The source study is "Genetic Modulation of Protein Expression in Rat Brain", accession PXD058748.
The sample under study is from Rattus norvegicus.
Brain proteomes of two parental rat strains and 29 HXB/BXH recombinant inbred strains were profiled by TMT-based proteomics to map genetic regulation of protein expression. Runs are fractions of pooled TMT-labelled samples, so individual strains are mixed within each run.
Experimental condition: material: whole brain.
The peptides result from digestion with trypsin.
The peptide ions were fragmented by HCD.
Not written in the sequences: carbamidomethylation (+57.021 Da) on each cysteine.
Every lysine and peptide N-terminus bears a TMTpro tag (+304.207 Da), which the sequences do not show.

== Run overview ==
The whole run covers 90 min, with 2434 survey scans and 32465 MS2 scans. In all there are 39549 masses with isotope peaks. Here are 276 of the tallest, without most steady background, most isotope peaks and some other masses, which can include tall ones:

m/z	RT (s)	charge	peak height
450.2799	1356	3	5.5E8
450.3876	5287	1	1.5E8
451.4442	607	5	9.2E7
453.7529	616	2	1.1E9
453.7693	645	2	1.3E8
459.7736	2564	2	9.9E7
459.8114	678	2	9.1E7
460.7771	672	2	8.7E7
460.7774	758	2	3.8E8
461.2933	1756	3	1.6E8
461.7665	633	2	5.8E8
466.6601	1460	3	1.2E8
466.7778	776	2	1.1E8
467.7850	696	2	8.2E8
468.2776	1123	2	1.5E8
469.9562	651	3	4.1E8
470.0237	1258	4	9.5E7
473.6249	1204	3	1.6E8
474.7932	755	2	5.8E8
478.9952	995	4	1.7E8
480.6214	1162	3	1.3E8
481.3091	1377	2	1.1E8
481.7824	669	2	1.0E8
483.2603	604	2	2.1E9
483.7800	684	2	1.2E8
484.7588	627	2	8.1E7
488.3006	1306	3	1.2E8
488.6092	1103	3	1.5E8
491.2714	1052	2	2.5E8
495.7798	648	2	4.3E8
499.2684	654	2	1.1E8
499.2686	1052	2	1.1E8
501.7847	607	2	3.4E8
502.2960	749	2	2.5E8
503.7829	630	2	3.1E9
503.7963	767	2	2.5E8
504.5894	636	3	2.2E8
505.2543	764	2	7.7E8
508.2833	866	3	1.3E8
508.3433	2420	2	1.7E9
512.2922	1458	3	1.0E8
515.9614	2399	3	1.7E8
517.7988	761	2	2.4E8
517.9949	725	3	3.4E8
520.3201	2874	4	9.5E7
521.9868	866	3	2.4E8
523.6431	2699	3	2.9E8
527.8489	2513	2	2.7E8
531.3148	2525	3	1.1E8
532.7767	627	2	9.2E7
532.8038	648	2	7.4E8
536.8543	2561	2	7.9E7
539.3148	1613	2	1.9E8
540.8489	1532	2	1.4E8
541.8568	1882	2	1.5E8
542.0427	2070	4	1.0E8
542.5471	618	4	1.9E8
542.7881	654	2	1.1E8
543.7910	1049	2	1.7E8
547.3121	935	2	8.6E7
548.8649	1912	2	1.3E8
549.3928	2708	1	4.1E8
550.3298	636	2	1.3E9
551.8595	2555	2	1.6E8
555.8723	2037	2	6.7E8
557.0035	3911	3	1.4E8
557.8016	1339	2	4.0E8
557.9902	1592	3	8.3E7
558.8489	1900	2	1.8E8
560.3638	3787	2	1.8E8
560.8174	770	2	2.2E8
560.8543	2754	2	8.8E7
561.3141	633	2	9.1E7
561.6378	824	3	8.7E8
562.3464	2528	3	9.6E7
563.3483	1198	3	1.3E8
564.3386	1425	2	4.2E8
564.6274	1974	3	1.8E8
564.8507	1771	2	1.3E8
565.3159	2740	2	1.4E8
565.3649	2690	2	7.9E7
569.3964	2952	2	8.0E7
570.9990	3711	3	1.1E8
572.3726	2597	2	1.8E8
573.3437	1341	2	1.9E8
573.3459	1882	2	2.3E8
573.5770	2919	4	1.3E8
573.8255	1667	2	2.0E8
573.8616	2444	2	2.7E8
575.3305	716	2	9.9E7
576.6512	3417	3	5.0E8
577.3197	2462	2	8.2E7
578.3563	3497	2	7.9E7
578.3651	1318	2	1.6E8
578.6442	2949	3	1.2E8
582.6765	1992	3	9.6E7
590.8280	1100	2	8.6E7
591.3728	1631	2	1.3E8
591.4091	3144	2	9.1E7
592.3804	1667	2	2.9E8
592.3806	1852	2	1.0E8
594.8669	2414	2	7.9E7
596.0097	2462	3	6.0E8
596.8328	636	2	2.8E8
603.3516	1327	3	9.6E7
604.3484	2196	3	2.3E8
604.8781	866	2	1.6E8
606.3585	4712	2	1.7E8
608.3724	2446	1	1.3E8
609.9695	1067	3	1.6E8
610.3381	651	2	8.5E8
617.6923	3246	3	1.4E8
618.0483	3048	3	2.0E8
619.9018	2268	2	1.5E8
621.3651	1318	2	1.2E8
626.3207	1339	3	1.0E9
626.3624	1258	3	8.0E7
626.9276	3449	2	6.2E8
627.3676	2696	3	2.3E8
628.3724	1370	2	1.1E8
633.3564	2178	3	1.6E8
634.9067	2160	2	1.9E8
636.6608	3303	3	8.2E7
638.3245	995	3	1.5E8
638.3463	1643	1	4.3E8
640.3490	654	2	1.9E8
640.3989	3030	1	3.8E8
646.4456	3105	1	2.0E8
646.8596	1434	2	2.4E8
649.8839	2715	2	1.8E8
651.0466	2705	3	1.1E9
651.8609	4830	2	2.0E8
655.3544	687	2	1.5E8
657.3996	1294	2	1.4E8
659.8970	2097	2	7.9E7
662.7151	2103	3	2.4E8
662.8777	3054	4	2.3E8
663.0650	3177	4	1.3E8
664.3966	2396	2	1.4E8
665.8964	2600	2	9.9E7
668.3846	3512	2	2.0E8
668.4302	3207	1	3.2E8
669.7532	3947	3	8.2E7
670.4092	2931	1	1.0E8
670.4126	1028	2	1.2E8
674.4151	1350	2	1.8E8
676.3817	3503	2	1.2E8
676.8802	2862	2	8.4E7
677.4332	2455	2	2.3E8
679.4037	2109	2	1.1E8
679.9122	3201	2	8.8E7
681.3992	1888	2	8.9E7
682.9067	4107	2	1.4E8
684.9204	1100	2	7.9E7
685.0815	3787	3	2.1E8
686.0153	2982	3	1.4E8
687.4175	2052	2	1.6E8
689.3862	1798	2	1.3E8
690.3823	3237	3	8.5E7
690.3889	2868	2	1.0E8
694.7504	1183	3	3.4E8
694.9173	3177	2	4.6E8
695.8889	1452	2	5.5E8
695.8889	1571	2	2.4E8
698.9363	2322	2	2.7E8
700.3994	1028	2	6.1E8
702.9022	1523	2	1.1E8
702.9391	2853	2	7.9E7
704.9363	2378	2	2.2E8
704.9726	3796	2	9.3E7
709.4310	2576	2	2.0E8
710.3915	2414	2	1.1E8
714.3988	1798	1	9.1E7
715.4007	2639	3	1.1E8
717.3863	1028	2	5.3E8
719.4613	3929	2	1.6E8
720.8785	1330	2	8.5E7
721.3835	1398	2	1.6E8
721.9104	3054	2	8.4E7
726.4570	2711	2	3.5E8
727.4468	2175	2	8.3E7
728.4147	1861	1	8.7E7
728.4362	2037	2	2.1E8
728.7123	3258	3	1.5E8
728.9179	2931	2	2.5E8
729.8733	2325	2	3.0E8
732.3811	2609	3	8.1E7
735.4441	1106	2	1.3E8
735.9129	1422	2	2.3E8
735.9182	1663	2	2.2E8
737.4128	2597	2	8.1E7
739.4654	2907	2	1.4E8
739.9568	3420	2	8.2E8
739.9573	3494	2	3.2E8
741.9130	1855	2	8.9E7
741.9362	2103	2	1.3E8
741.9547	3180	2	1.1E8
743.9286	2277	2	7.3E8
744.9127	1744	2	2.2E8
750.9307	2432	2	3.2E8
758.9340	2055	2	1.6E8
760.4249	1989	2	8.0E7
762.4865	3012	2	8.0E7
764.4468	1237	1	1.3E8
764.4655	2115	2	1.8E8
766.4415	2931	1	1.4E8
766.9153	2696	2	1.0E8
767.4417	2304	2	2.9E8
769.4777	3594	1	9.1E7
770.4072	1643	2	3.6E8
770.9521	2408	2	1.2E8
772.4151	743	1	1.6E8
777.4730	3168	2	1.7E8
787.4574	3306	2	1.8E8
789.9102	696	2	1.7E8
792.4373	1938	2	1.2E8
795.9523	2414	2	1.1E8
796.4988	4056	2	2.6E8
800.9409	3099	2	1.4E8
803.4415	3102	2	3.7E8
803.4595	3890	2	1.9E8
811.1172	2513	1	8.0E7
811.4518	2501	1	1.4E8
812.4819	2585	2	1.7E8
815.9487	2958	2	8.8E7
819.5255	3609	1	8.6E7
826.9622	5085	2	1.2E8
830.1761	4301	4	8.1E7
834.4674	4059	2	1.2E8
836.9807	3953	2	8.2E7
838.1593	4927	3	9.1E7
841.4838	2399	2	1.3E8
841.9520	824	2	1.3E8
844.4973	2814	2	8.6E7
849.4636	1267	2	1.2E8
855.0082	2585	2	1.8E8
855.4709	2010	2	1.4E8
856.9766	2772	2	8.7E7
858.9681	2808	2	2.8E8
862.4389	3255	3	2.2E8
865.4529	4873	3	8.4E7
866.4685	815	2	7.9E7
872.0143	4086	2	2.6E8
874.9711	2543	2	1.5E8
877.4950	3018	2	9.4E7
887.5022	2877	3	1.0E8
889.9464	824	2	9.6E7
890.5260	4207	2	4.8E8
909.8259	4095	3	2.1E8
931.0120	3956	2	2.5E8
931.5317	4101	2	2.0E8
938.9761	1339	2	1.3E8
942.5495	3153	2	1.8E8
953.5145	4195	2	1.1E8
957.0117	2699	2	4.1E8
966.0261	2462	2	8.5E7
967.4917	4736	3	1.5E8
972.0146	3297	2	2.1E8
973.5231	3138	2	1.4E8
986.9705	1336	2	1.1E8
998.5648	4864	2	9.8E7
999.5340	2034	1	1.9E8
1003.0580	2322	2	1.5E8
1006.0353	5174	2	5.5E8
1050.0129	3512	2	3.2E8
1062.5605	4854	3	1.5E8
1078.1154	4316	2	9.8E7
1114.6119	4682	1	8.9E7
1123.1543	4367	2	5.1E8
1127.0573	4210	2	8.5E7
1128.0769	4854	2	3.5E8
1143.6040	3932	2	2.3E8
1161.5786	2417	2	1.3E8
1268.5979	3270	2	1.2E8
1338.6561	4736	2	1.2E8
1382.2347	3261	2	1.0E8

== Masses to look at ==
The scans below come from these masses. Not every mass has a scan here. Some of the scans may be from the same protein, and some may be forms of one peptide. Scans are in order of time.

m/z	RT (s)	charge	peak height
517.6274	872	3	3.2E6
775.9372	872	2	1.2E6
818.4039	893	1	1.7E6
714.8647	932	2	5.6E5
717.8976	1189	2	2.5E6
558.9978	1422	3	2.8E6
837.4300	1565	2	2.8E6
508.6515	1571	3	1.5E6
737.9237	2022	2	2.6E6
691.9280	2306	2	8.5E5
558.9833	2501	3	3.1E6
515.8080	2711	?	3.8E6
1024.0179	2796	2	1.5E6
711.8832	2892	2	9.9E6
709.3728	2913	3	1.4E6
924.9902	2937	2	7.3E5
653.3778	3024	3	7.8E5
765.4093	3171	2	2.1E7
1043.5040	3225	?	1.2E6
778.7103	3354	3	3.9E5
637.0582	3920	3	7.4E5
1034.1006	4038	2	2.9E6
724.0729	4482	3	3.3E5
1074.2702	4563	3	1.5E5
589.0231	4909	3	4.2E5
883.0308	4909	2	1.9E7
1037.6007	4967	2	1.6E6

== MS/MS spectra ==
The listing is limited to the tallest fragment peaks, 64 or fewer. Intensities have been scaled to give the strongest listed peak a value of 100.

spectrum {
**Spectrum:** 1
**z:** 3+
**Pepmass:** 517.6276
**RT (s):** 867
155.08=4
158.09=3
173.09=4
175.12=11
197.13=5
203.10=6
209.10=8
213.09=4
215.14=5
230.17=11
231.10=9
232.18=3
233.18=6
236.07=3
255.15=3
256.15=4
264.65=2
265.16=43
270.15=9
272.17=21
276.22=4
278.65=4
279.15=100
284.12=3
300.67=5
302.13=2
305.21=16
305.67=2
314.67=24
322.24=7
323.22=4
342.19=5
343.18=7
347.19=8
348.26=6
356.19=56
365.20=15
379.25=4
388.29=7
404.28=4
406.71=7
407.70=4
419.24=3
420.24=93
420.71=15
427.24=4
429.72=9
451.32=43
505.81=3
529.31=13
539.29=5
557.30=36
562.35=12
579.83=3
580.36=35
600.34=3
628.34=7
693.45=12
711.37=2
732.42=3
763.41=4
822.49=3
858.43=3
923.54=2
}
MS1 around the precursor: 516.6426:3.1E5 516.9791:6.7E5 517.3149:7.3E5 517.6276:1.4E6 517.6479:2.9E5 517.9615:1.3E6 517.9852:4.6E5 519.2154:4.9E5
Explained peaks:
mz,ion
451.32,y1 +K
580.36,y2 +E
693.45,y3 +I
822.49,y4 +E
923.54,y5 +T
420.24,b1 +D
557.30,b2 +H
279.15,b2++
628.34,b3 +A
314.67,b3++
365.20,b4++ +T
858.43,b5 +E
429.72,b5++
562.35,y2-H2O
539.29,b2-H2O
270.15,b2-H2O++
305.67,b3-H2O++
711.37,b4-H2O
356.19,b4-H2O++
420.71,b5-H2O++
529.31,a2
600.34,a3
155.08,internal-AT-H2O
173.09,internal-AT
203.10,internal-TE-CO
209.10,internal-HA
213.09,internal-TE-H2O
231.10,internal-TE
284.12,internal-ATE-H2O
302.13,internal-ATE
305.21,cleaved tag
Assignment: DHATEIEK
Confidence: firm, 99%
Competing matches: none close
Protein: Spectrin repeat containing nuclear envelope protein 1 (Syne1, A0ABK0LEP2)

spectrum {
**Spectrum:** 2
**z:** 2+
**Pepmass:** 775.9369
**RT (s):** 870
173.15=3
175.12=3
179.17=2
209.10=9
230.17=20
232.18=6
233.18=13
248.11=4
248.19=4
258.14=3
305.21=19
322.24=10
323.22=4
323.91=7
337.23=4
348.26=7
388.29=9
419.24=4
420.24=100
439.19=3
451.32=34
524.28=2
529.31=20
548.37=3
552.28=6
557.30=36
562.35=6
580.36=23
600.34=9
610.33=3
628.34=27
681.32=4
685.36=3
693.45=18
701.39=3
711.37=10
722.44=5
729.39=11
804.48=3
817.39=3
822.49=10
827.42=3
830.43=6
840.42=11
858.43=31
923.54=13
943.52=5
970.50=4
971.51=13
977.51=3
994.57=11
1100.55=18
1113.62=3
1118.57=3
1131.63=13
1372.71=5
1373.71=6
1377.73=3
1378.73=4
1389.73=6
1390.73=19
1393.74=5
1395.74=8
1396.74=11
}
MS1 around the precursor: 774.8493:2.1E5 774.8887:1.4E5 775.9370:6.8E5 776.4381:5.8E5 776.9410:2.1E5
The same neutral mass as scan 1, in a different charge state and at about the same time. The peaks in common include that scan's b2, b3, b5, y1, y2, y3, y4 and y5.
Explained peaks:
mz,ion
451.32,y1 +K
580.36,y2 +E
693.45,y3 +I
822.49,y4 +E
923.54,y5 +T
994.57,y6 +A
1131.63,y7 +H
420.24,b1 +D
557.30,b2 +H
628.34,b3 +A
729.39,b4 +T
858.43,b5 +E
971.51,b6 +I
1100.55,b7 +E
562.35,y2-H2O
804.48,y4-H2O
1113.62,y7-H2O
610.33,b3-H2O
711.37,b4-H2O
840.42,b5-H2O
529.31,a2
600.34,a3
701.39,a4
830.43,a5
943.52,a6
209.10,internal-HA
439.19,internal-HATE
305.21,cleaved tag
Assignment: DHATEIEK
Confidence: firm, 99%
Competing matches: none close
Protein: Spectrin repeat containing nuclear envelope protein 1 (Syne1, A0ABK0LEP2)

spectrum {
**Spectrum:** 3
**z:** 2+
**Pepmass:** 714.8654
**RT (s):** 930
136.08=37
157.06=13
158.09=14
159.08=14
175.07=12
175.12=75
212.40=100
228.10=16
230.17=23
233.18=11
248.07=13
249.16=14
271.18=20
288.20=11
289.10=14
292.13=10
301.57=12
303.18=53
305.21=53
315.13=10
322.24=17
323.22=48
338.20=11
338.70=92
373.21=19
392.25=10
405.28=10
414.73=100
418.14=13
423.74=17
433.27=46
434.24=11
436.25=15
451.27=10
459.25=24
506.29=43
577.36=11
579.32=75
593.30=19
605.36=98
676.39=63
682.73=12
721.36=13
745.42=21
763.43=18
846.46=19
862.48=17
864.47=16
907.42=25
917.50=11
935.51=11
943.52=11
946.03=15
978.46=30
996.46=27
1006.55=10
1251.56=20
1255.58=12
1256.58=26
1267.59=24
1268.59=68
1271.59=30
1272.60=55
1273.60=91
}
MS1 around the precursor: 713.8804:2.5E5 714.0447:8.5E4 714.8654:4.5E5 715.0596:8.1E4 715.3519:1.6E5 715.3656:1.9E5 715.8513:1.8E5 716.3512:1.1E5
Explained peaks:
mz,ion
175.12,y1 +R
288.20,y2 +L
451.27,y3 +Y
579.32,y5 +GA
996.46,y8 +CQE
433.27,b1 +Q
593.30,b2 +C
721.36,b3 +Q
907.42,b5 +EG
978.46,b6 +A
158.09,y1-NH3
271.18,y2-NH3
434.24,y3-NH3
405.28,a1
292.13,internal-GAY
315.13,internal-QEG
418.14,internal-CQE
136.08,Imm-Y
305.21,cleaved tag
Assignment: QCQEGAYLR
Confidence: firm, 99%
Competing matches: none close
Protein: Exocyst complex component 5 (Exoc5, P97878)

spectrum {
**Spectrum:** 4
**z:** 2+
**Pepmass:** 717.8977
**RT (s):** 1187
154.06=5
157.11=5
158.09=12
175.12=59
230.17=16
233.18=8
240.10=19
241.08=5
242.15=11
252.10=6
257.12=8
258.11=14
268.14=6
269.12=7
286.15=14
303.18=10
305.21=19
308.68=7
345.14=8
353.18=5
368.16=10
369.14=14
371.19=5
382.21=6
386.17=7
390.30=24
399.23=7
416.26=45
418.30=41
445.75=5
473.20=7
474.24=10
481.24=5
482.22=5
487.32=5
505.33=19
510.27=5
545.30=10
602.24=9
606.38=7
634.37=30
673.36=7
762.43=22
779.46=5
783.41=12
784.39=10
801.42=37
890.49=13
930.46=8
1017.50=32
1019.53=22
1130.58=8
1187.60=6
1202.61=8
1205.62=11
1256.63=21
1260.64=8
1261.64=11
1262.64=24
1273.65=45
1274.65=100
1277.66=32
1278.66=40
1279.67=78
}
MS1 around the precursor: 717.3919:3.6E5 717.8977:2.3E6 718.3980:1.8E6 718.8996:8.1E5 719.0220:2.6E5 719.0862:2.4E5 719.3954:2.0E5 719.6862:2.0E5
Explained peaks:
mz,ion
175.12,y1 +R
303.18,y2 +Q
416.26,y3 +L
545.30,y4 +E
673.36,y5 +Q
801.42,y6 +Q
930.46,y7 +E
1017.50,y8 +S
418.30,b1 +L
505.33,b2 +S
634.37,b3 +E
762.43,b4 +Q
890.49,b5 +Q
1019.53,b6 +E
157.11,y1-H2O
158.09,y1-NH3
286.15,y2-NH3
399.23,y3-NH3
783.41,y6-H2O
784.39,y6-NH3
487.32,b2-H2O
390.30,a1
606.38,a3
240.10,internal-EQ-H2O
242.15,internal-LQ
257.12,internal-QQ
258.11,internal-EQ
345.14,internal-SEQ
353.18,internal-QEL-H2O
368.16,internal-EQQ-H2O
371.19,internal-QEL
386.17,internal-EQQ
473.20,internal-SEQQ
305.21,cleaved tag
Assignment: LSEQQELQR
Confidence: firm, 99%
Competing matches: none close
Protein: Spectrin repeat containing nuclear envelope protein 1 (Syne1, A0ABK0LEP2)

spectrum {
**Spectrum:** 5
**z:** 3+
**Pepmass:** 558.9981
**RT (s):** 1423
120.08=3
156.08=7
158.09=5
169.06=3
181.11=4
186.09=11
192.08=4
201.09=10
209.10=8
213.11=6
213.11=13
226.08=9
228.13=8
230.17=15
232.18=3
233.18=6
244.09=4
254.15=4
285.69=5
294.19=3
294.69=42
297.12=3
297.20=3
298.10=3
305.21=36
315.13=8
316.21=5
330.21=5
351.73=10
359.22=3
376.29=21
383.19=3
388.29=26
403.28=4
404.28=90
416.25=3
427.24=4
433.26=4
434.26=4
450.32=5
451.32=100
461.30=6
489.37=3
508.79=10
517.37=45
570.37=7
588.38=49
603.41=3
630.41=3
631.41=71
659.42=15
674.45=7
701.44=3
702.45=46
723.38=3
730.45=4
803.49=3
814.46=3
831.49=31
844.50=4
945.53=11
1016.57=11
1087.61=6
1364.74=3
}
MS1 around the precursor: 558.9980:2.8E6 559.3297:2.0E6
Explained peaks:
mz,ion
451.32,y1 +K
588.38,y2 +H
294.69,y2++
659.42,y3 +A
330.21,y3++
730.45,y4 +A
844.50,y5 +N
404.28,b1 +V
517.37,b2 +I
631.41,b3 +N
702.45,b4 +A
831.49,b5 +E
945.53,b6 +N
1016.57,b7 +A
1087.61,b8 +A
570.37,y2-H2O
814.46,b5-NH3
376.29,a1
489.37,a2
603.41,a3
674.45,a4
803.49,a5
158.09,internal-NA-CO
181.11,internal-AH-CO
186.09,internal-NA
201.09,internal-AE
209.10,internal-AH
226.08,internal-EN-H2O
228.13,internal-IN
244.09,internal-EN
297.12,internal-NAE-H2O
315.13,internal-NAE
305.21,cleaved tag
Assignment: VINAENAAHK
Confidence: firm, 99%
Competing matches: none close
Protein: Signal-induced proliferation-associated 1 like 2 (Sipa1l2, F1M8G8)

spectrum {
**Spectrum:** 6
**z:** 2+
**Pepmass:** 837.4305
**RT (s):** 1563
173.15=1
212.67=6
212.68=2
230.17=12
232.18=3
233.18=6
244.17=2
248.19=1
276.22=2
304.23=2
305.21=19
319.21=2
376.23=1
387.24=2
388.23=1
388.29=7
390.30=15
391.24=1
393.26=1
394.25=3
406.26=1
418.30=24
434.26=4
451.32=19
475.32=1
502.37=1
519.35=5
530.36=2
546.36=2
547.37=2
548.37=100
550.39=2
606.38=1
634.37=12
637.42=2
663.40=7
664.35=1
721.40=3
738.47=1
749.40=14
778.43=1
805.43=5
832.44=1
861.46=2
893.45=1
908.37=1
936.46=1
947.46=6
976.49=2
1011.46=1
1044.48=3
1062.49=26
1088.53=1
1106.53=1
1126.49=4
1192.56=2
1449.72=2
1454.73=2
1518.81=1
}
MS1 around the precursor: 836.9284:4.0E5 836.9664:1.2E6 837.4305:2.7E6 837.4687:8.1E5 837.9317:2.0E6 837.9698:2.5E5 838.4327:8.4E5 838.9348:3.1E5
Explained peaks:
mz,ion
451.32,y1 +K
548.37,y2 +P
663.40,y3 +D
778.43,y4 +D
418.30,b1 +I
519.35,b2 +T
634.37,b3 +D
749.40,b4 +D
1011.46,b6 +M[+15.9949]D
1126.49,b7 +D
530.36,y2-H2O
861.46,y5-CH4SO
976.49,y6-CH4SO
1192.56,y8-CH4SO
832.44,b5-CH4SO
947.46,b6-CH4SO
1062.49,b7-CH4SO
390.30,a1
606.38,a3
721.40,a4
805.43,parent-CH4SO++
305.21,cleaved tag
Assignment: ITDDM[+15.9949]DDPK
Confidence: firm, 99%
Competing matches: none close
Protein: Protein IMPACT (Impact, Q5GFD9)

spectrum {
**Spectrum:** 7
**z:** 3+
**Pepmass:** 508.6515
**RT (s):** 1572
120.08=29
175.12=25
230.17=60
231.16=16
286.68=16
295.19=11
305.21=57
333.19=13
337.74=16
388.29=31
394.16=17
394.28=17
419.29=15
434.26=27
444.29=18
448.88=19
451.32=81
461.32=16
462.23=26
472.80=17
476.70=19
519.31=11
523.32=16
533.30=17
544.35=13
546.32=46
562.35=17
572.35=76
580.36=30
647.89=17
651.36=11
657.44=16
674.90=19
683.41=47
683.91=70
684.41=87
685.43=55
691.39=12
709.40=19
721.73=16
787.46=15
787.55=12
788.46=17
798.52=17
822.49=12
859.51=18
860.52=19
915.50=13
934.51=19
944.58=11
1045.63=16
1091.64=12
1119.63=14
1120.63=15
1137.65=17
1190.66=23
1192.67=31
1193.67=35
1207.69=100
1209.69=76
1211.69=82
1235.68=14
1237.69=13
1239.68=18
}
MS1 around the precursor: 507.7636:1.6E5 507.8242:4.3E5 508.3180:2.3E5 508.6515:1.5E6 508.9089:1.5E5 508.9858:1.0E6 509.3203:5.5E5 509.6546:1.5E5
Explained peaks:
mz,ion
451.32,y1 +K
580.36,y2 +E
709.40,y3 +E
822.49,y4 +L
461.32,b1 +R
231.16,b1++
295.19,b2++ +Q
944.58,b5 +LLE
472.80,b5++
562.35,y2-H2O
691.39,y3-H2O
1045.63,y6-H2O
523.32,y6-H2O++
572.35,b2-NH3
286.68,b2-NH3++
685.43,b3-NH3
798.52,b4-NH3
305.21,cleaved tag
Assignment: RQLLEEK
Confidence: good, 90%
Competing matches: RQLIEEK [speculative, 10%]
Protein: Spectrin repeat containing nuclear envelope protein 1 (Syne1, A0ABK0LEP2)

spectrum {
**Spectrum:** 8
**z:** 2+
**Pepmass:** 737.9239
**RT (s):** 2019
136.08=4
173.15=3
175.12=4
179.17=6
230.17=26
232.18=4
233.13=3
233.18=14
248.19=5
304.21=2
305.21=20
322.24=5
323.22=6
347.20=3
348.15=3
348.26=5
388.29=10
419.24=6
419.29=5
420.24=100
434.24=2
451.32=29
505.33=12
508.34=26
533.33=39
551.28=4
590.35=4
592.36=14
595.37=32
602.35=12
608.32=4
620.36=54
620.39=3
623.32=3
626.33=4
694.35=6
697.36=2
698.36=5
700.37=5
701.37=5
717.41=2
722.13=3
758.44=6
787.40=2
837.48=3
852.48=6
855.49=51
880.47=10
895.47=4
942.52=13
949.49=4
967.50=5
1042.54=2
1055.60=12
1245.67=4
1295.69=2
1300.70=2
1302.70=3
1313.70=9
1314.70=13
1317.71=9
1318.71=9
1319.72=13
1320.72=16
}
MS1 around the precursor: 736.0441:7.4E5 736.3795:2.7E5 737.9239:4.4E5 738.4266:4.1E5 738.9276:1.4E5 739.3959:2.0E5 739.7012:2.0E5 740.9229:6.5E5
Explained peaks:
mz,ion
451.32,y1 +K
508.34,y2 +G
595.37,y3 +S
758.44,y4 +Y
855.49,y5 +P
942.52,y6 +S
1055.60,y7 +L
420.24,b1 +D
533.33,b2 +L
620.36,b3 +S
717.41,b4 +P
880.47,b5 +Y
967.50,b6 +S
837.48,y5-H2O
602.35,b3-H2O
949.49,b6-H2O
505.33,a2
592.36,a3
852.48,a5
348.15,internal-SPY
136.08,Imm-Y
305.21,cleaved tag
Assignment: DLSPYSGK
Confidence: firm, 99%
Competing matches: none close
Protein: Spectrin repeat containing nuclear envelope protein 1 (Syne1, A0ABK0LEP2)

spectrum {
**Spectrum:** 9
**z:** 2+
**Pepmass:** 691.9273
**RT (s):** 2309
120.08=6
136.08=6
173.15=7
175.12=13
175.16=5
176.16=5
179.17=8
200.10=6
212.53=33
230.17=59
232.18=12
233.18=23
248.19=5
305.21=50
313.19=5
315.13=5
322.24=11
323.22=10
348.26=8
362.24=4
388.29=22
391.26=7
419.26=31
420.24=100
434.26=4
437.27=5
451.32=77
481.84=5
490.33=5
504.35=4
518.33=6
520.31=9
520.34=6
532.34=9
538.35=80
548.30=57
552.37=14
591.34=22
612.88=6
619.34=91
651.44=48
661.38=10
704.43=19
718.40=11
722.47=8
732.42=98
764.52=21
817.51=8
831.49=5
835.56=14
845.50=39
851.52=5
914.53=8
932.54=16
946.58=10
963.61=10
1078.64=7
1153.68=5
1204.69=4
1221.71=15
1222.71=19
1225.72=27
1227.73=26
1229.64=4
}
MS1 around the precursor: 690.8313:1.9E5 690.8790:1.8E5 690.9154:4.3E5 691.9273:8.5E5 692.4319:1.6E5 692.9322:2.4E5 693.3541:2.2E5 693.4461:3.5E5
Explained peaks:
mz,ion
451.32,y1 +K
538.35,y2 +S
651.44,y3 +L
764.52,y4 +L
835.56,y5 +A
963.61,y6 +Q
420.24,b1 +D
548.30,b2 +Q
619.34,b3 +A
732.42,b4 +L
845.50,b5 +L
932.54,b6 +S
520.34,y2-H2O
946.58,y6-NH3
914.53,b6-H2O
520.31,a2
591.34,a3
704.43,a4
817.51,a5
200.10,internal-QA
313.19,internal-QAL
305.21,cleaved tag
Assignment: DQALLSK
Confidence: firm, 99%
Competing matches: none close
Protein: E3 ubiquitin-protein ligase UBR4 (Ubr4, Q2TL32)

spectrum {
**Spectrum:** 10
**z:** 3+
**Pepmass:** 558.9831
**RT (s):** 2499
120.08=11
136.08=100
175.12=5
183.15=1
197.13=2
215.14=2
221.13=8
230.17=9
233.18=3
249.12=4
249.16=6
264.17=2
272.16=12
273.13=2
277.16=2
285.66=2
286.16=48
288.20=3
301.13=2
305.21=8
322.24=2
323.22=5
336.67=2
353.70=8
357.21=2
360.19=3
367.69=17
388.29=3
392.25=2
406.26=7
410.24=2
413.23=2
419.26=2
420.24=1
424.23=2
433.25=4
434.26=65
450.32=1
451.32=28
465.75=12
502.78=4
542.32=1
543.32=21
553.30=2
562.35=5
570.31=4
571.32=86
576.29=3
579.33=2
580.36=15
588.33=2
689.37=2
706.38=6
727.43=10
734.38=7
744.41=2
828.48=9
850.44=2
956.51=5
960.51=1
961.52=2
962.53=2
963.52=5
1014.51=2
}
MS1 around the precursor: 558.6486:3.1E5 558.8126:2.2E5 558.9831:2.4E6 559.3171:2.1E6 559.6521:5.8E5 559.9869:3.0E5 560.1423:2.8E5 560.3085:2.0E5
Explained peaks:
mz,ion
451.32,y1 +K
580.36,y2 +E
727.43,y3 +F
828.48,y4 +T
434.26,b1 +E
571.32,b2 +H
286.16,b2++
734.38,b3 +Y
367.69,b3++
424.23,b4++ +L
562.35,y2-H2O
277.16,b2-H2O++
465.75,b5-H2O++
406.26,a1
543.32,a2
706.38,a3
553.30,parent-NH3+++
197.13,internal-LT-H2O
215.14,internal-LT
221.13,internal-TF-CO
249.12,internal-TF
273.13,internal-HY-CO
301.13,internal-HY
120.08,Imm-F
136.08,Imm-Y
305.21,cleaved tag
Assignment: EHYLTFEK
Confidence: firm, 99%
Competing matches: none close
Protein: Pleckstrin and Sec7 domain containing 2 (Psd2, A0ABK0L6K1)

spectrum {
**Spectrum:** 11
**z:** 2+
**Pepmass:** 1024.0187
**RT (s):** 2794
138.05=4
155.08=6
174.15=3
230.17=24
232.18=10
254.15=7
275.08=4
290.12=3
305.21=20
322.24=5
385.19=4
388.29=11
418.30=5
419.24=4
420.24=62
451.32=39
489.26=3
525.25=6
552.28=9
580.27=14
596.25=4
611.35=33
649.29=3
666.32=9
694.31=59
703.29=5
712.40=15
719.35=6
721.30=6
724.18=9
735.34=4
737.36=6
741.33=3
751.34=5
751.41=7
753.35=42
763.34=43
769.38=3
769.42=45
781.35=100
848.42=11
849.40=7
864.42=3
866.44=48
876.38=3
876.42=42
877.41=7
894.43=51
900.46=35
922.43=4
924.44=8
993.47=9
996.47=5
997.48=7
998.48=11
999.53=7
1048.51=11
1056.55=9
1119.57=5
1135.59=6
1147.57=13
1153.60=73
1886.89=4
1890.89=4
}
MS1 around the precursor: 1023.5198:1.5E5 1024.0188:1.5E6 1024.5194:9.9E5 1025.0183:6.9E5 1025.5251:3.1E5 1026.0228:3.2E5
Explained peaks:
mz,ion
451.32,y1 +K
611.35,y2 +C
712.40,y3 +T
769.42,y4 +G
900.46,y5 +M
999.53,y6 +V
1056.55,y7 +G
1153.60,y8 +P
420.24,b1 +D
580.27,b2 +C
694.31,b3 +N
781.35,b4 +S
894.43,b5 +L
1048.51,b7 +PG
1147.57,b8 +V
751.41,y4-H2O
1135.59,y8-H2O
763.34,b4-H2O
876.42,b5-H2O
552.28,a2
666.32,a3
753.35,a4
866.44,a5
1119.57,a8
155.08,internal-PG
254.15,internal-PGV
275.08,internal-CN
290.12,internal-MGT
385.19,internal-PGVM
305.21,cleaved tag
Assignment: DCNSLPGVMGTCK
Confidence: firm, 99%
Competing matches: none close
Protein: a variant or close relative of Ephrin type-B receptor 3 (Ephb3, A6JS76)

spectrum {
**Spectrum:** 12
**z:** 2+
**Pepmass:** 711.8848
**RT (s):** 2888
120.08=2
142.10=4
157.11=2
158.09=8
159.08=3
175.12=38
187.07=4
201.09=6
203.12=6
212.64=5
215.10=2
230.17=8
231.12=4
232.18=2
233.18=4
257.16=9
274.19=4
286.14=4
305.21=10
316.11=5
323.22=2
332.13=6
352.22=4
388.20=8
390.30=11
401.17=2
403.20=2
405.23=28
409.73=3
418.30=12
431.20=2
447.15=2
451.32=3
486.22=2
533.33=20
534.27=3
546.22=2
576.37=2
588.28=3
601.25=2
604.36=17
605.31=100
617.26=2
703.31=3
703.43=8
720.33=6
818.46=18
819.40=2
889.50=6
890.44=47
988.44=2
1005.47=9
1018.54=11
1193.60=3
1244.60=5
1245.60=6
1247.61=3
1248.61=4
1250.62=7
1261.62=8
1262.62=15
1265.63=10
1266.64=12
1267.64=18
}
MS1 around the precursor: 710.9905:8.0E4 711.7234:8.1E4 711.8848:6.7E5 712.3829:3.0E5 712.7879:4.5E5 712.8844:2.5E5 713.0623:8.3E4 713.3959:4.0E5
Explained peaks:
mz,ion
175.12,y1 +R
274.19,y2 +V
405.23,y3 +M
534.27,y4 +E
605.31,y5 +A
720.33,y6 +D
819.40,y7 +V
890.44,y8 +A
1005.47,y9 +D
418.30,b1 +I
533.33,b2 +D
604.36,b3 +A
703.43,b4 +V
818.46,b5 +D
889.50,b6 +A
1018.54,b7 +E
157.11,y1-H2O
158.09,y1-NH3
257.16,y2-NH3
388.20,y3-NH3
588.28,y5-NH3
703.31,y6-NH3
988.44,y9-NH3
390.30,a1
576.37,a3
159.08,internal-DA-CO
187.07,internal-DA
201.09,internal-AE
203.12,internal-MV-CO
215.10,internal-VD
231.12,internal-MV
286.14,internal-DAV
316.11,internal-DAE
332.13,internal-AEM
401.17,internal-DAVD
431.20,internal-AEMV
447.15,internal-DAEM
305.21,cleaved tag
Assignment: IDAVDAEMVR
Confidence: firm, 99%
Competing matches: none close
Protein: Mitochondrial-processing peptidase subunit beta (Pmpcb, Q03346)

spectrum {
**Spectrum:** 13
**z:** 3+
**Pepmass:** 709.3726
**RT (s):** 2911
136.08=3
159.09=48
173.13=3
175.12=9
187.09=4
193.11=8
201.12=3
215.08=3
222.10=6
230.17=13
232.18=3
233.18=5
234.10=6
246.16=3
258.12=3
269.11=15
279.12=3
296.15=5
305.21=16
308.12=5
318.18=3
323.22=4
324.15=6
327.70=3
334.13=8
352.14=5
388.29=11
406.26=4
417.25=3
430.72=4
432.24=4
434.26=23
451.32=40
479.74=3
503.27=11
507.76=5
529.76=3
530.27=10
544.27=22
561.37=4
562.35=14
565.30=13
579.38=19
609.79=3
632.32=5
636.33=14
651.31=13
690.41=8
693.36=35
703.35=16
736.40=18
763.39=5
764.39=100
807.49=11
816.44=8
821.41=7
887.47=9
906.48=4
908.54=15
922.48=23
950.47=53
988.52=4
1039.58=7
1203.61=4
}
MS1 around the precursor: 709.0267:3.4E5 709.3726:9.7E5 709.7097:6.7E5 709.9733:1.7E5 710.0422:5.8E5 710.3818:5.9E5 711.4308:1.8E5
Explained peaks:
mz,ion
451.32,y1 +K
579.38,y2 +Q
807.49,y4 +VE
908.54,y5 +T
1039.58,y6 +M
434.26,b1 +E
565.30,b2 +M
636.33,b3 +A
693.36,b4 +G
764.39,b5 +A
950.47,b6 +W
544.27,b7++ +H
609.79,b8++ +M
561.37,y2-H2O
562.35,y2-NH3
690.41,y3-H2O
651.31,b9-H2O++
406.26,a1
736.40,a5
922.48,a6
173.13,internal-TV-CO
201.12,internal-TV
258.12,internal-AW
269.11,internal-HM
296.15,internal-WH-CO
324.15,internal-WH
159.09,Imm-W
305.21,cleaved tag
Assignment: EMAGAWHMTVEQK
Confidence: firm, 99%
Competing matches: none close
Protein: Phosphatidylinositol 4-kinase alpha (Pi4ka, O08662)

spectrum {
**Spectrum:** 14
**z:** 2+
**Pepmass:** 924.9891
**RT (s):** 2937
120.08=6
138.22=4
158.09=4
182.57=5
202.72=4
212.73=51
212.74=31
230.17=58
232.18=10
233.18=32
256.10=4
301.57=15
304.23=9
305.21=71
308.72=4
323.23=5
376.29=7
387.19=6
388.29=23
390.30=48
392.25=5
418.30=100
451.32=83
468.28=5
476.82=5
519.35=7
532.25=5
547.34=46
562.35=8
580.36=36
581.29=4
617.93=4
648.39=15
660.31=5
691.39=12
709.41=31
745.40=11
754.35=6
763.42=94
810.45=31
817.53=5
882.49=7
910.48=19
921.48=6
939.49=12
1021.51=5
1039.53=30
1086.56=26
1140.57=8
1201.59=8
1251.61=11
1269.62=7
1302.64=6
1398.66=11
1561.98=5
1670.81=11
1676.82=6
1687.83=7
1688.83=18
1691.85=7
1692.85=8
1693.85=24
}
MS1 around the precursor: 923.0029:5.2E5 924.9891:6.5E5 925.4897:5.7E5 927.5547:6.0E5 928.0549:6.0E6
Explained peaks:
mz,ion
451.32,y1 +K
580.36,y2 +E
709.41,y3 +E
810.45,y4 +T
939.49,y5 +E
1086.56,y6 +F
1201.59,y7 +D
1302.64,y8 +T
418.30,b1 +L
547.34,b2 +E
648.39,b3 +T
763.42,b4 +D
910.48,b5 +F
1039.53,b6 +E
1140.57,b7 +T
1269.62,b8 +E
1398.66,b9 +E
562.35,y2-H2O
691.39,y3-H2O
921.48,y5-H2O
745.40,b4-H2O
1021.51,b6-H2O
1251.61,b8-H2O
390.30,a1
519.35,a2
882.49,a5
120.08,Imm-F
305.21,cleaved tag
Assignment: LETDFETEEK
Confidence: firm, 99%
Competing matches: none close
Protein: Zinc finger FYVE domain-containing protein 16 (Zfyve16, D4ADF6)

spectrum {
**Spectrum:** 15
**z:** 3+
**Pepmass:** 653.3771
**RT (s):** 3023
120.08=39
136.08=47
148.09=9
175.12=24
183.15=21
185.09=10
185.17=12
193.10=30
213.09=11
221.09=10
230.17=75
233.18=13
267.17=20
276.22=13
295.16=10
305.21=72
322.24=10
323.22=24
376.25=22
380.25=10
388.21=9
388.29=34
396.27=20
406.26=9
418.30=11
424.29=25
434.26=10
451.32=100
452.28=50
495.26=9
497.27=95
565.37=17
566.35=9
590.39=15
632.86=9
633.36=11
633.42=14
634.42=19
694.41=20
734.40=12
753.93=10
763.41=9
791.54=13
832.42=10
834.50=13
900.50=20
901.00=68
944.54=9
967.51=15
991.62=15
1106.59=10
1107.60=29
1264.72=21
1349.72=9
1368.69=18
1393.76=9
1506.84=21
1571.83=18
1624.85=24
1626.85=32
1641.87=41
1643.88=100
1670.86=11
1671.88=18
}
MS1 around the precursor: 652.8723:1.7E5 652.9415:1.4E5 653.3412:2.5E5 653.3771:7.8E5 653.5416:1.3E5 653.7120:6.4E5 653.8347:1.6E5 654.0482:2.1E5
Explained peaks:
mz,ion
451.32,y1 +K
791.54,y4 +ALR
396.27,y4++
991.62,y6 +AE
1264.72,y9 +GSE
632.86,y9++
1393.76,y10 +E
1506.84,y11 +L
753.93,y11++
452.28,b1 +F
565.37,b2 +L
694.41,b3 +E
967.51,b6 +GSE
590.39,y2-NH3
424.29,a1
120.08,Imm-F
305.21,cleaved tag
633.36,y9++ M+1
Assignment: FLEGSEAEALRK
Confidence: firm, 99%
Competing matches: none close
Protein: Spectrin repeat containing nuclear envelope protein 1 (Syne1, A0ABK0LEP2)

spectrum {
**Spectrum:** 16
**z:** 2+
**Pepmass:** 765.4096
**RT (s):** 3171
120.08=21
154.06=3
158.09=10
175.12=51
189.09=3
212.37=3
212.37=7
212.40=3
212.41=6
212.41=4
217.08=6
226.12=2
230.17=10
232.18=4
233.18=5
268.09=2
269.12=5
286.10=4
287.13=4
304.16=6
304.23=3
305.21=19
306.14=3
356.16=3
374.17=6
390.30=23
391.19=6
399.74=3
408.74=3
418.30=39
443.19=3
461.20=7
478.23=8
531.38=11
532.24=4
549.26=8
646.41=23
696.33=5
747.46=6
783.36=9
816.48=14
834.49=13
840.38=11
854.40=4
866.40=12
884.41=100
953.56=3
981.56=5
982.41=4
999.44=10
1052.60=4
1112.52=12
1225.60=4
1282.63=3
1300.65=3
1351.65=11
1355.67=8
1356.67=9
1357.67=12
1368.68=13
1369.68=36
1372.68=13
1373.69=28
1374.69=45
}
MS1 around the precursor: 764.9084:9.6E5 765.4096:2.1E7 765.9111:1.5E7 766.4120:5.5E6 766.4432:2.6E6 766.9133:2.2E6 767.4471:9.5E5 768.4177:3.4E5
Explained peaks:
mz,ion
175.12,y1 +R
304.16,y2 +E
391.19,y3 +S
478.23,y4 +S
549.26,y5 +A
696.33,y6 +F
783.36,y7 +S
884.41,y8 +T
999.44,y9 +D
1112.52,y10 +L
418.30,b1 +L
531.38,b2 +L
646.41,b3 +D
747.46,b4 +T
834.49,b5 +S
981.56,b6 +F
1052.60,b7 +A
158.09,y1-NH3
287.13,y2-NH3
374.17,y3-NH3
461.20,y4-NH3
532.24,y5-NH3
866.40,y8-H2O
982.41,y9-NH3
816.48,b5-H2O
390.30,a1
953.56,a6
189.09,internal-TS
217.08,internal-DT
306.14,internal-SFA
120.08,Imm-F
305.21,cleaved tag
Assignment: LLDTSFASSER
Confidence: firm, 99%
Competing matches: none close
Protein: Protein bassoon (Bsn, O88778)

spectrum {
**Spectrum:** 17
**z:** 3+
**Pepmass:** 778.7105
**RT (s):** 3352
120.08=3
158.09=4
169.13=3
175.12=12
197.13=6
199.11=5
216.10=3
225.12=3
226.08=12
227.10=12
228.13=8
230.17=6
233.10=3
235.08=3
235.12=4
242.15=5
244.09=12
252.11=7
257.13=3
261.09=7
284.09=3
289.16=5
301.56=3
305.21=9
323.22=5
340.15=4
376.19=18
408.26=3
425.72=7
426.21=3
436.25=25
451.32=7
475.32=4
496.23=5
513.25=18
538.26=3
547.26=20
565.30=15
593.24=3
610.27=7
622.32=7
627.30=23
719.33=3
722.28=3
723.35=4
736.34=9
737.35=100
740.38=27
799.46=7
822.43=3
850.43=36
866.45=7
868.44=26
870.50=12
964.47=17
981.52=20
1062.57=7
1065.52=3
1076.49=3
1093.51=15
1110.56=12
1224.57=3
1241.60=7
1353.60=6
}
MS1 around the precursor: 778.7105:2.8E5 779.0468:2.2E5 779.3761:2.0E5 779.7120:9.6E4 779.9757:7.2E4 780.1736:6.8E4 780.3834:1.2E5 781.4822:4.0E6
Explained peaks:
mz,ion
175.12,y1 +R
289.16,y2 +N
376.19,y3 +S
513.25,y4 +H
257.13,y4++
627.30,y5 +N
740.38,y6 +L
868.44,y7 +Q
981.52,y8 +I
1110.56,y9 +E
1241.60,y10 +M
436.25,b1 +M
565.30,b2 +E
622.32,b3 +G
737.35,b4 +D
850.43,b5 +L
964.47,b6 +N
1093.51,b7 +E
1224.57,b8 +M
1353.60,b9 +E
158.09,y1-NH3
496.23,y4-NH3
610.27,y5-NH3
723.35,y6-NH3
425.72,y7-H2O++
426.21,y7-NH3++
719.33,b4-H2O
1076.49,b7-NH3
408.26,a1
822.43,a5
1065.52,a7
216.10,internal-NE-CO
226.08,internal-NE-H2O
228.13,internal-LN
233.10,internal-EM-CO
242.15,internal-IQ
244.09,internal-NE
252.11,internal-NH
261.09,internal-EM
305.21,cleaved tag
Assignment: MEGDLNEMEIQLNHSNR
Confidence: firm, 99%
Competing matches: none close
Protein: a variant or close relative of Myosin-4 (Myh4, Q29RW1)

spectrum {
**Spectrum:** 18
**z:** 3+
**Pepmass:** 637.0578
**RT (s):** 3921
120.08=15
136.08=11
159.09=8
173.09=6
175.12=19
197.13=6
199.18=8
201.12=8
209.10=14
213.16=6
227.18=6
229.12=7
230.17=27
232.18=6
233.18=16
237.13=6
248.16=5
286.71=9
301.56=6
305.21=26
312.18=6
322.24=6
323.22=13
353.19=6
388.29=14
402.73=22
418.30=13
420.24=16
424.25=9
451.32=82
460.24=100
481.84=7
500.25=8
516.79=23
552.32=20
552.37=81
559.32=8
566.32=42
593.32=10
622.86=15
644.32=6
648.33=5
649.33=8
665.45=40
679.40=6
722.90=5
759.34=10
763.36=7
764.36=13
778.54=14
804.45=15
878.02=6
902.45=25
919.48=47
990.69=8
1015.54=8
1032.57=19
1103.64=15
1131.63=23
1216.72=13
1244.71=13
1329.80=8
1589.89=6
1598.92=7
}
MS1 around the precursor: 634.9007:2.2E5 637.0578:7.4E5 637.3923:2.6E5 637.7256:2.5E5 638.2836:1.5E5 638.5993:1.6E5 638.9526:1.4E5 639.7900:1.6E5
Explained peaks:
mz,ion
451.32,y1 +K
552.37,y2 +T
665.45,y3 +L
778.54,y4 +I
990.69,y6 +IV
420.24,b1 +D
804.45,b4 +RLD
402.73,b4++
919.48,b5 +D
460.24,b5++
1032.57,b6 +I
516.79,b6++
1131.63,b7 +V
566.32,b7++
1244.71,b8 +I
622.86,b8++
679.40,b9++ +L
559.32,b2-NH3
902.45,b5-NH3
1015.54,b6-NH3
1103.64,a7
1216.72,a8
199.18,internal-IL-CO
201.12,internal-LD-CO
213.16,internal-IV
227.18,internal-IL
229.12,internal-LD
500.25,internal-RLDD
305.21,cleaved tag
Assignment: DRLDDIVILTK
Confidence: firm, 99%
Competing matches: none close
Protein: LysM and putative peptidoglycan-binding domain-containing protein 3 (Lysmd3, Q5M836)

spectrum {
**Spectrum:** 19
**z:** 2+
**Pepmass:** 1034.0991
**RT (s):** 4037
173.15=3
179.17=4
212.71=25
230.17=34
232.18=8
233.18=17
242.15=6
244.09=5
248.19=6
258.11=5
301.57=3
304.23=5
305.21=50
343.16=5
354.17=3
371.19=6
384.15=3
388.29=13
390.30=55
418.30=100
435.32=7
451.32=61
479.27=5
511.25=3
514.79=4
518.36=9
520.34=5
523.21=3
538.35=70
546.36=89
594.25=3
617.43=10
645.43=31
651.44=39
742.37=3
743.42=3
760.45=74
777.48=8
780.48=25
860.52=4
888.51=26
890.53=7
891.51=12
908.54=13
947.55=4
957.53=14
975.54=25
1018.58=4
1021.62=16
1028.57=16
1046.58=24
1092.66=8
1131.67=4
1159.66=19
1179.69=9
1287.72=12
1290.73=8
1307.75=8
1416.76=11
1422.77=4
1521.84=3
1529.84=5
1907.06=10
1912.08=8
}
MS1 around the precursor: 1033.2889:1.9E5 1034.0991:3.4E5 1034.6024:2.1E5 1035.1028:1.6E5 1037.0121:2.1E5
Explained peaks:
mz,ion
451.32,y1 +K
538.35,y2 +S
651.44,y3 +L
780.48,y4 +E
908.54,y5 +Q
1021.62,y6 +L
1092.66,y7 +A
1179.69,y8 +S
1307.75,y9 +Q
1422.77,y10 +D
1521.84,y11 +V
418.30,b1 +L
546.36,b2 +Q
645.43,b3 +V
760.45,b4 +D
888.51,b5 +Q
975.54,b6 +S
1046.58,b7 +A
1159.66,b8 +L
1287.72,b9 +Q
1416.76,b10 +E
1529.84,b11 +L
520.34,y2-H2O
890.53,y5-H2O
891.51,y5-NH3
1290.73,y9-NH3
743.42,b4-NH3
957.53,b6-H2O
1028.57,b7-H2O
390.30,a1
518.36,a2
617.43,a3
860.52,a5
947.55,a6
1018.58,a7
1131.67,a8
242.15,internal-LQ
244.09,internal-DQ
258.11,internal-QE
343.16,internal-QVD
371.19,internal-LQE
305.21,cleaved tag
Assignment: LQVDQSALQELSK
Confidence: firm, 99%
Competing matches: none close
Protein: Spectrin repeat containing nuclear envelope protein 1 (Syne1, A0ABK0LEP2)

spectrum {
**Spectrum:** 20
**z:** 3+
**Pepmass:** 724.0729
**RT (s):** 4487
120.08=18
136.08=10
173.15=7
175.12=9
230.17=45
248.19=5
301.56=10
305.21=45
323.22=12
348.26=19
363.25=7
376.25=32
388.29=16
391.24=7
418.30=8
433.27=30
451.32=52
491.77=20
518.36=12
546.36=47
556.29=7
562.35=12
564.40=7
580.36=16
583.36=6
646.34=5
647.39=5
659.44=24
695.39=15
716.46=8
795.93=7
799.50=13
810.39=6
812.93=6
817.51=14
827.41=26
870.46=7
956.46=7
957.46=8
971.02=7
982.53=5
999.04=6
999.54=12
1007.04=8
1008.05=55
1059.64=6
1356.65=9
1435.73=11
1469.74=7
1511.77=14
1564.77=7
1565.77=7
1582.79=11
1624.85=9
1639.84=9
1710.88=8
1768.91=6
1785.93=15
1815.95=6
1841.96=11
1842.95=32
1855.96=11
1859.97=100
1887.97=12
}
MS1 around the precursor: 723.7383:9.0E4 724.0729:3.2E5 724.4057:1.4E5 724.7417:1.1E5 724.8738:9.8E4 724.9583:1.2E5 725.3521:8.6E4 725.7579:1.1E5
Explained peaks:
mz,ion
451.32,y1 +K
580.36,y2 +E
695.39,y3 +D
982.53,y5 +MR
491.77,y5++
556.29,y6++ +E
1511.77,y10
1624.85,y11 +L
812.93,y11++
376.25,b1 +A
433.27,b2 +G
546.36,b3 +L
659.44,b4 +L
716.46,b5 +G
817.51,b6 +T
1059.64,b8 +LE
795.93,b12++
562.35,y2-H2O
799.50,b6-H2O
348.26,a1
518.36,a3
305.21,cleaved tag
Assignment: AGLLGTLEEMRDEK
Confidence: firm, 99%
Competing matches: none close
Protein: Myosin-4 (Myh4, Q29RW1)

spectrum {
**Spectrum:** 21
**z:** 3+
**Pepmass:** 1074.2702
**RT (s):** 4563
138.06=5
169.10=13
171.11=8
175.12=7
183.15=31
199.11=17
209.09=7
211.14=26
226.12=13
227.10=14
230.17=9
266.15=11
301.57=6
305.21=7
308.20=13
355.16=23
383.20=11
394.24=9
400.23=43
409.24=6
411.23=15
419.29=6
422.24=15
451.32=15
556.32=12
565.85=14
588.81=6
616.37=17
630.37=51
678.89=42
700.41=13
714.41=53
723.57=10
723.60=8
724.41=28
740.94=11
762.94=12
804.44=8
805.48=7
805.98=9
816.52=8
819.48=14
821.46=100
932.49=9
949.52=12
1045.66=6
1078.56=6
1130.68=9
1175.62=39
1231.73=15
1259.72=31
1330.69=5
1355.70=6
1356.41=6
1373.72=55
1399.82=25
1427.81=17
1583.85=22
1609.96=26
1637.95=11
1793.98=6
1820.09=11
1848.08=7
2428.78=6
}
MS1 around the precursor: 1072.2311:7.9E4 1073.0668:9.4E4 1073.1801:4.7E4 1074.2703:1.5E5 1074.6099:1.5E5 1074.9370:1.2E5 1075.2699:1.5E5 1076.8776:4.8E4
Explained peaks:
mz,ion
175.12,y1 +R
400.23,y3 +PQ
556.32,y5 +GV
724.41,y7 +PA
821.46,y8 +P
411.23,y8++
1078.56,y10 +QE
1175.62,y11 +P
1373.72,y13 +PT
1583.85,y15 +PL
1793.98,y17 +PL
816.52,b4
1130.68,b8
565.85,b8++
1259.72,b9 +E
630.37,b9++
678.89,b10++ +P
1427.81,b11 +A
714.41,b11++
762.94,b12++ +P
1637.95,b13 +L
819.48,b13++
1848.08,b15 +PL
383.20,y3-NH3
804.44,y8-NH3
932.49,y9-H2O
1355.70,y13-H2O
1231.73,a9
1399.82,a11
1609.96,a13
1820.09,a15
169.10,internal-PA
171.11,internal-LG
183.15,internal-PL-CO
199.11,internal-PT
209.09,internal-EP-H2O
211.14,internal-PL
226.12,internal-PQ
227.10,internal-EP
266.15,internal-PAP
308.20,internal-PLP
355.16,internal-PQE
409.24,internal-PLPT
422.24,internal-PPAGV
305.21,cleaved tag
Assignment: RLLEGSLGEPAPLPLPTPQEPPAGVPQR
Confidence: firm, 98%
Competing matches: none close
Protein: Protein bassoon (Bsn, O88778)

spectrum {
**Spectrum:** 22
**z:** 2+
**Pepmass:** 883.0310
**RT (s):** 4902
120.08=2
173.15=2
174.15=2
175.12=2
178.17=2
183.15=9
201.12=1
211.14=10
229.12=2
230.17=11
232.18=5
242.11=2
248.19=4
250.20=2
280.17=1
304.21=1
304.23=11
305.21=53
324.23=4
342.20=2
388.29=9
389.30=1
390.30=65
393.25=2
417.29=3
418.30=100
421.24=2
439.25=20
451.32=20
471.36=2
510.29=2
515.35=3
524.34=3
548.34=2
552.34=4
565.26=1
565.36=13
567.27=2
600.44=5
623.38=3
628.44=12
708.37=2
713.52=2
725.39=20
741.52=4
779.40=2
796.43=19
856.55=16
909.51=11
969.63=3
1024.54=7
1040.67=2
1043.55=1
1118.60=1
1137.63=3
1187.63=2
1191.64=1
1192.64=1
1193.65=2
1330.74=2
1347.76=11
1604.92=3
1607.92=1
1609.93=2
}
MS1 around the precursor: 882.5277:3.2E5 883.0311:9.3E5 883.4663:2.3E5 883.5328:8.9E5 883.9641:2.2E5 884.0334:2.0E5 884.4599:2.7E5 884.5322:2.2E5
Explained peaks:
mz,ion
451.32,y1 +K
565.36,y2 +N
725.39,y3 +C
796.43,y4 +A
909.51,y5 +I
1024.54,y6 +D
1137.63,y7 +L
1347.76,y9 +PL
418.30,b1 +L
515.35,b2 +P
628.44,b3 +L
741.52,b4 +L
856.55,b5 +D
969.63,b6 +I
1040.67,b7 +A
548.34,y2-NH3
708.37,y3-NH3
779.40,y4-NH3
1330.74,y9-NH3
390.30,a1
600.44,a3
713.52,a4
183.15,internal-PL-CO
201.12,internal-LD-CO
211.14,internal-PL
229.12,internal-LD
324.23,internal-PLL
342.20,internal-LLD
439.25,internal-PLLD
552.34,internal-PLLDI
623.38,internal-PLLDIA
305.21,cleaved tag
Assignment: LPLLDIACNK
Confidence: firm, 99%
Competing matches: none close
Protein: Phytanoyl-CoA hydroxylase-interacting protein (Phyhip, Q568Z9)

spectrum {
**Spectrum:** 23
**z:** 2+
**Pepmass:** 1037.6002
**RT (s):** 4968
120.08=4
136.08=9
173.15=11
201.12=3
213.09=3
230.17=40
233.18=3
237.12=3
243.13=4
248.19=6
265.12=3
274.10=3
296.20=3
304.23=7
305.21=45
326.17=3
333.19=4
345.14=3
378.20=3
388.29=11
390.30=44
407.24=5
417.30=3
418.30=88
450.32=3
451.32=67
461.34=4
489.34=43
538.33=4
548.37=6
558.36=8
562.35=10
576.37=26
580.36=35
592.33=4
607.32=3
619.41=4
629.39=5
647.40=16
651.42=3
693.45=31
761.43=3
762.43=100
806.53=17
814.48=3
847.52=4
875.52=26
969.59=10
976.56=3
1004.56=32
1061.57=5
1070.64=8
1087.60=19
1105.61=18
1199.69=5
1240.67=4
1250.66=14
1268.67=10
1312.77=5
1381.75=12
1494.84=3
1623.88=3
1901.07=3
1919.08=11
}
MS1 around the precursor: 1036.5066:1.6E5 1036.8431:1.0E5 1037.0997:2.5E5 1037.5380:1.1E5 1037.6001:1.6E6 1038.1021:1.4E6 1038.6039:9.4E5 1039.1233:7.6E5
Explained peaks:
mz,ion
451.32,y1 +K
580.36,y2 +E
693.45,y3 +L
806.53,y4 +L
969.59,y5 +Y
1070.64,y6 +T
1199.69,y7 +E
1312.77,y8 +I
418.30,b1 +L
489.34,b2 +A
576.37,b3 +S
647.40,b4 +A
762.43,b5 +D
875.52,b6 +I
1004.56,b7 +E
1105.61,b8 +T
1268.67,b9 +Y
1381.75,b10 +L
1494.84,b11 +L
1623.88,b12 +E
562.35,y2-H2O
558.36,b3-H2O
629.39,b4-H2O
1087.60,b8-H2O
1250.66,b9-H2O
390.30,a1
461.34,a2
548.37,a3
619.41,a4
847.52,a6
976.56,a7
1240.67,a9
237.12,internal-TY-CO
243.13,internal-IE
265.12,internal-TY
274.10,internal-SAD
345.14,internal-ASAD
378.20,internal-TYL
136.08,Imm-Y
305.21,cleaved tag
Assignment: LASADIETYLLEK
Confidence: firm, 99%
Competing matches: none close
Protein: Myosin-4 (Myh4, Q29RW1) (or a close relative)

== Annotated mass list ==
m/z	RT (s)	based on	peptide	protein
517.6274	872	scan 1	DHATEIEK	Syne1
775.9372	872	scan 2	DHATEIEK	Syne1
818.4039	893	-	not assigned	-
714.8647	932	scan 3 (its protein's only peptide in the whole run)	QCQEGAYLR	Exoc5 (rests on one peptide)
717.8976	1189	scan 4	LSEQQELQR	Syne1
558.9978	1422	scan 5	VINAENAAHK	Sipa1l2
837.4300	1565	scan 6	ITDDM[+15.9949]DDPK	Impact
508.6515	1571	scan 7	RQLLEEK	Syne1
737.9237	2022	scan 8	DLSPYSGK	Syne1
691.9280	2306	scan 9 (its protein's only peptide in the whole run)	DQALLSK	Ubr4 (rests on one peptide)
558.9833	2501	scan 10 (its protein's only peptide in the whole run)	EHYLTFEK	Psd2 (rests on one peptide)
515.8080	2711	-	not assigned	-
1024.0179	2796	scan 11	DCNSLPGVMGTCK	a variant or close relative of Ephb3
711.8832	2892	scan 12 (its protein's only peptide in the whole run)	IDAVDAEMVR	Pmpcb (rests on one peptide)
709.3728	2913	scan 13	EMAGAWHMTVEQK	Pi4ka
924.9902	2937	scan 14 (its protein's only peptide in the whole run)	LETDFETEEK	Zfyve16 (rests on one peptide)
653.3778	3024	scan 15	FLEGSEAEALRK	Syne1
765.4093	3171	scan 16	LLDTSFASSER	Bsn
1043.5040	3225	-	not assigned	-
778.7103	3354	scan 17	MEGDLNEMEIQLNHSNR	a variant or close relative of Myh4
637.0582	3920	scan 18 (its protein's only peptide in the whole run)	DRLDDIVILTK	Lysmd3 (rests on one peptide)
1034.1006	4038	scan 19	LQVDQSALQELSK	Syne1
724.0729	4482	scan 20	AGLLGTLEEMRDEK	Myh4
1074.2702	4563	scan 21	RLLEGSLGEPAPLPLPTPQEPPAGVPQR	Bsn
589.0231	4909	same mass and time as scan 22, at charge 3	LPLLDIACNK	Phyhip
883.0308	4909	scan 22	LPLLDIACNK	Phyhip
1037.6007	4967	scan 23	LASADIETYLLEK	Myh4 (or a close relative)

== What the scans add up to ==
- Scans 1, 2, 4, 7, 8, 15 and 19: 6 peptides of Spectrin repeat containing nuclear envelope protein 1 (Syne1, A0ABK0LEP2). These scans cover residues 1796-1803, 3020-3027, 3765-3776, 6068-6074, 6553-6565 and 7929-7937 of its 8820 residues.
- Scans 16 and 21: 2 peptides of Protein bassoon (Bsn, O88778). These scans cover residues 516-543 and 2800-2810 of its 3938 residues.
- Scans 17, 20 and 23: 3 peptides of Myosin-4 (Myh4, Q29RW1) or of its close relatives.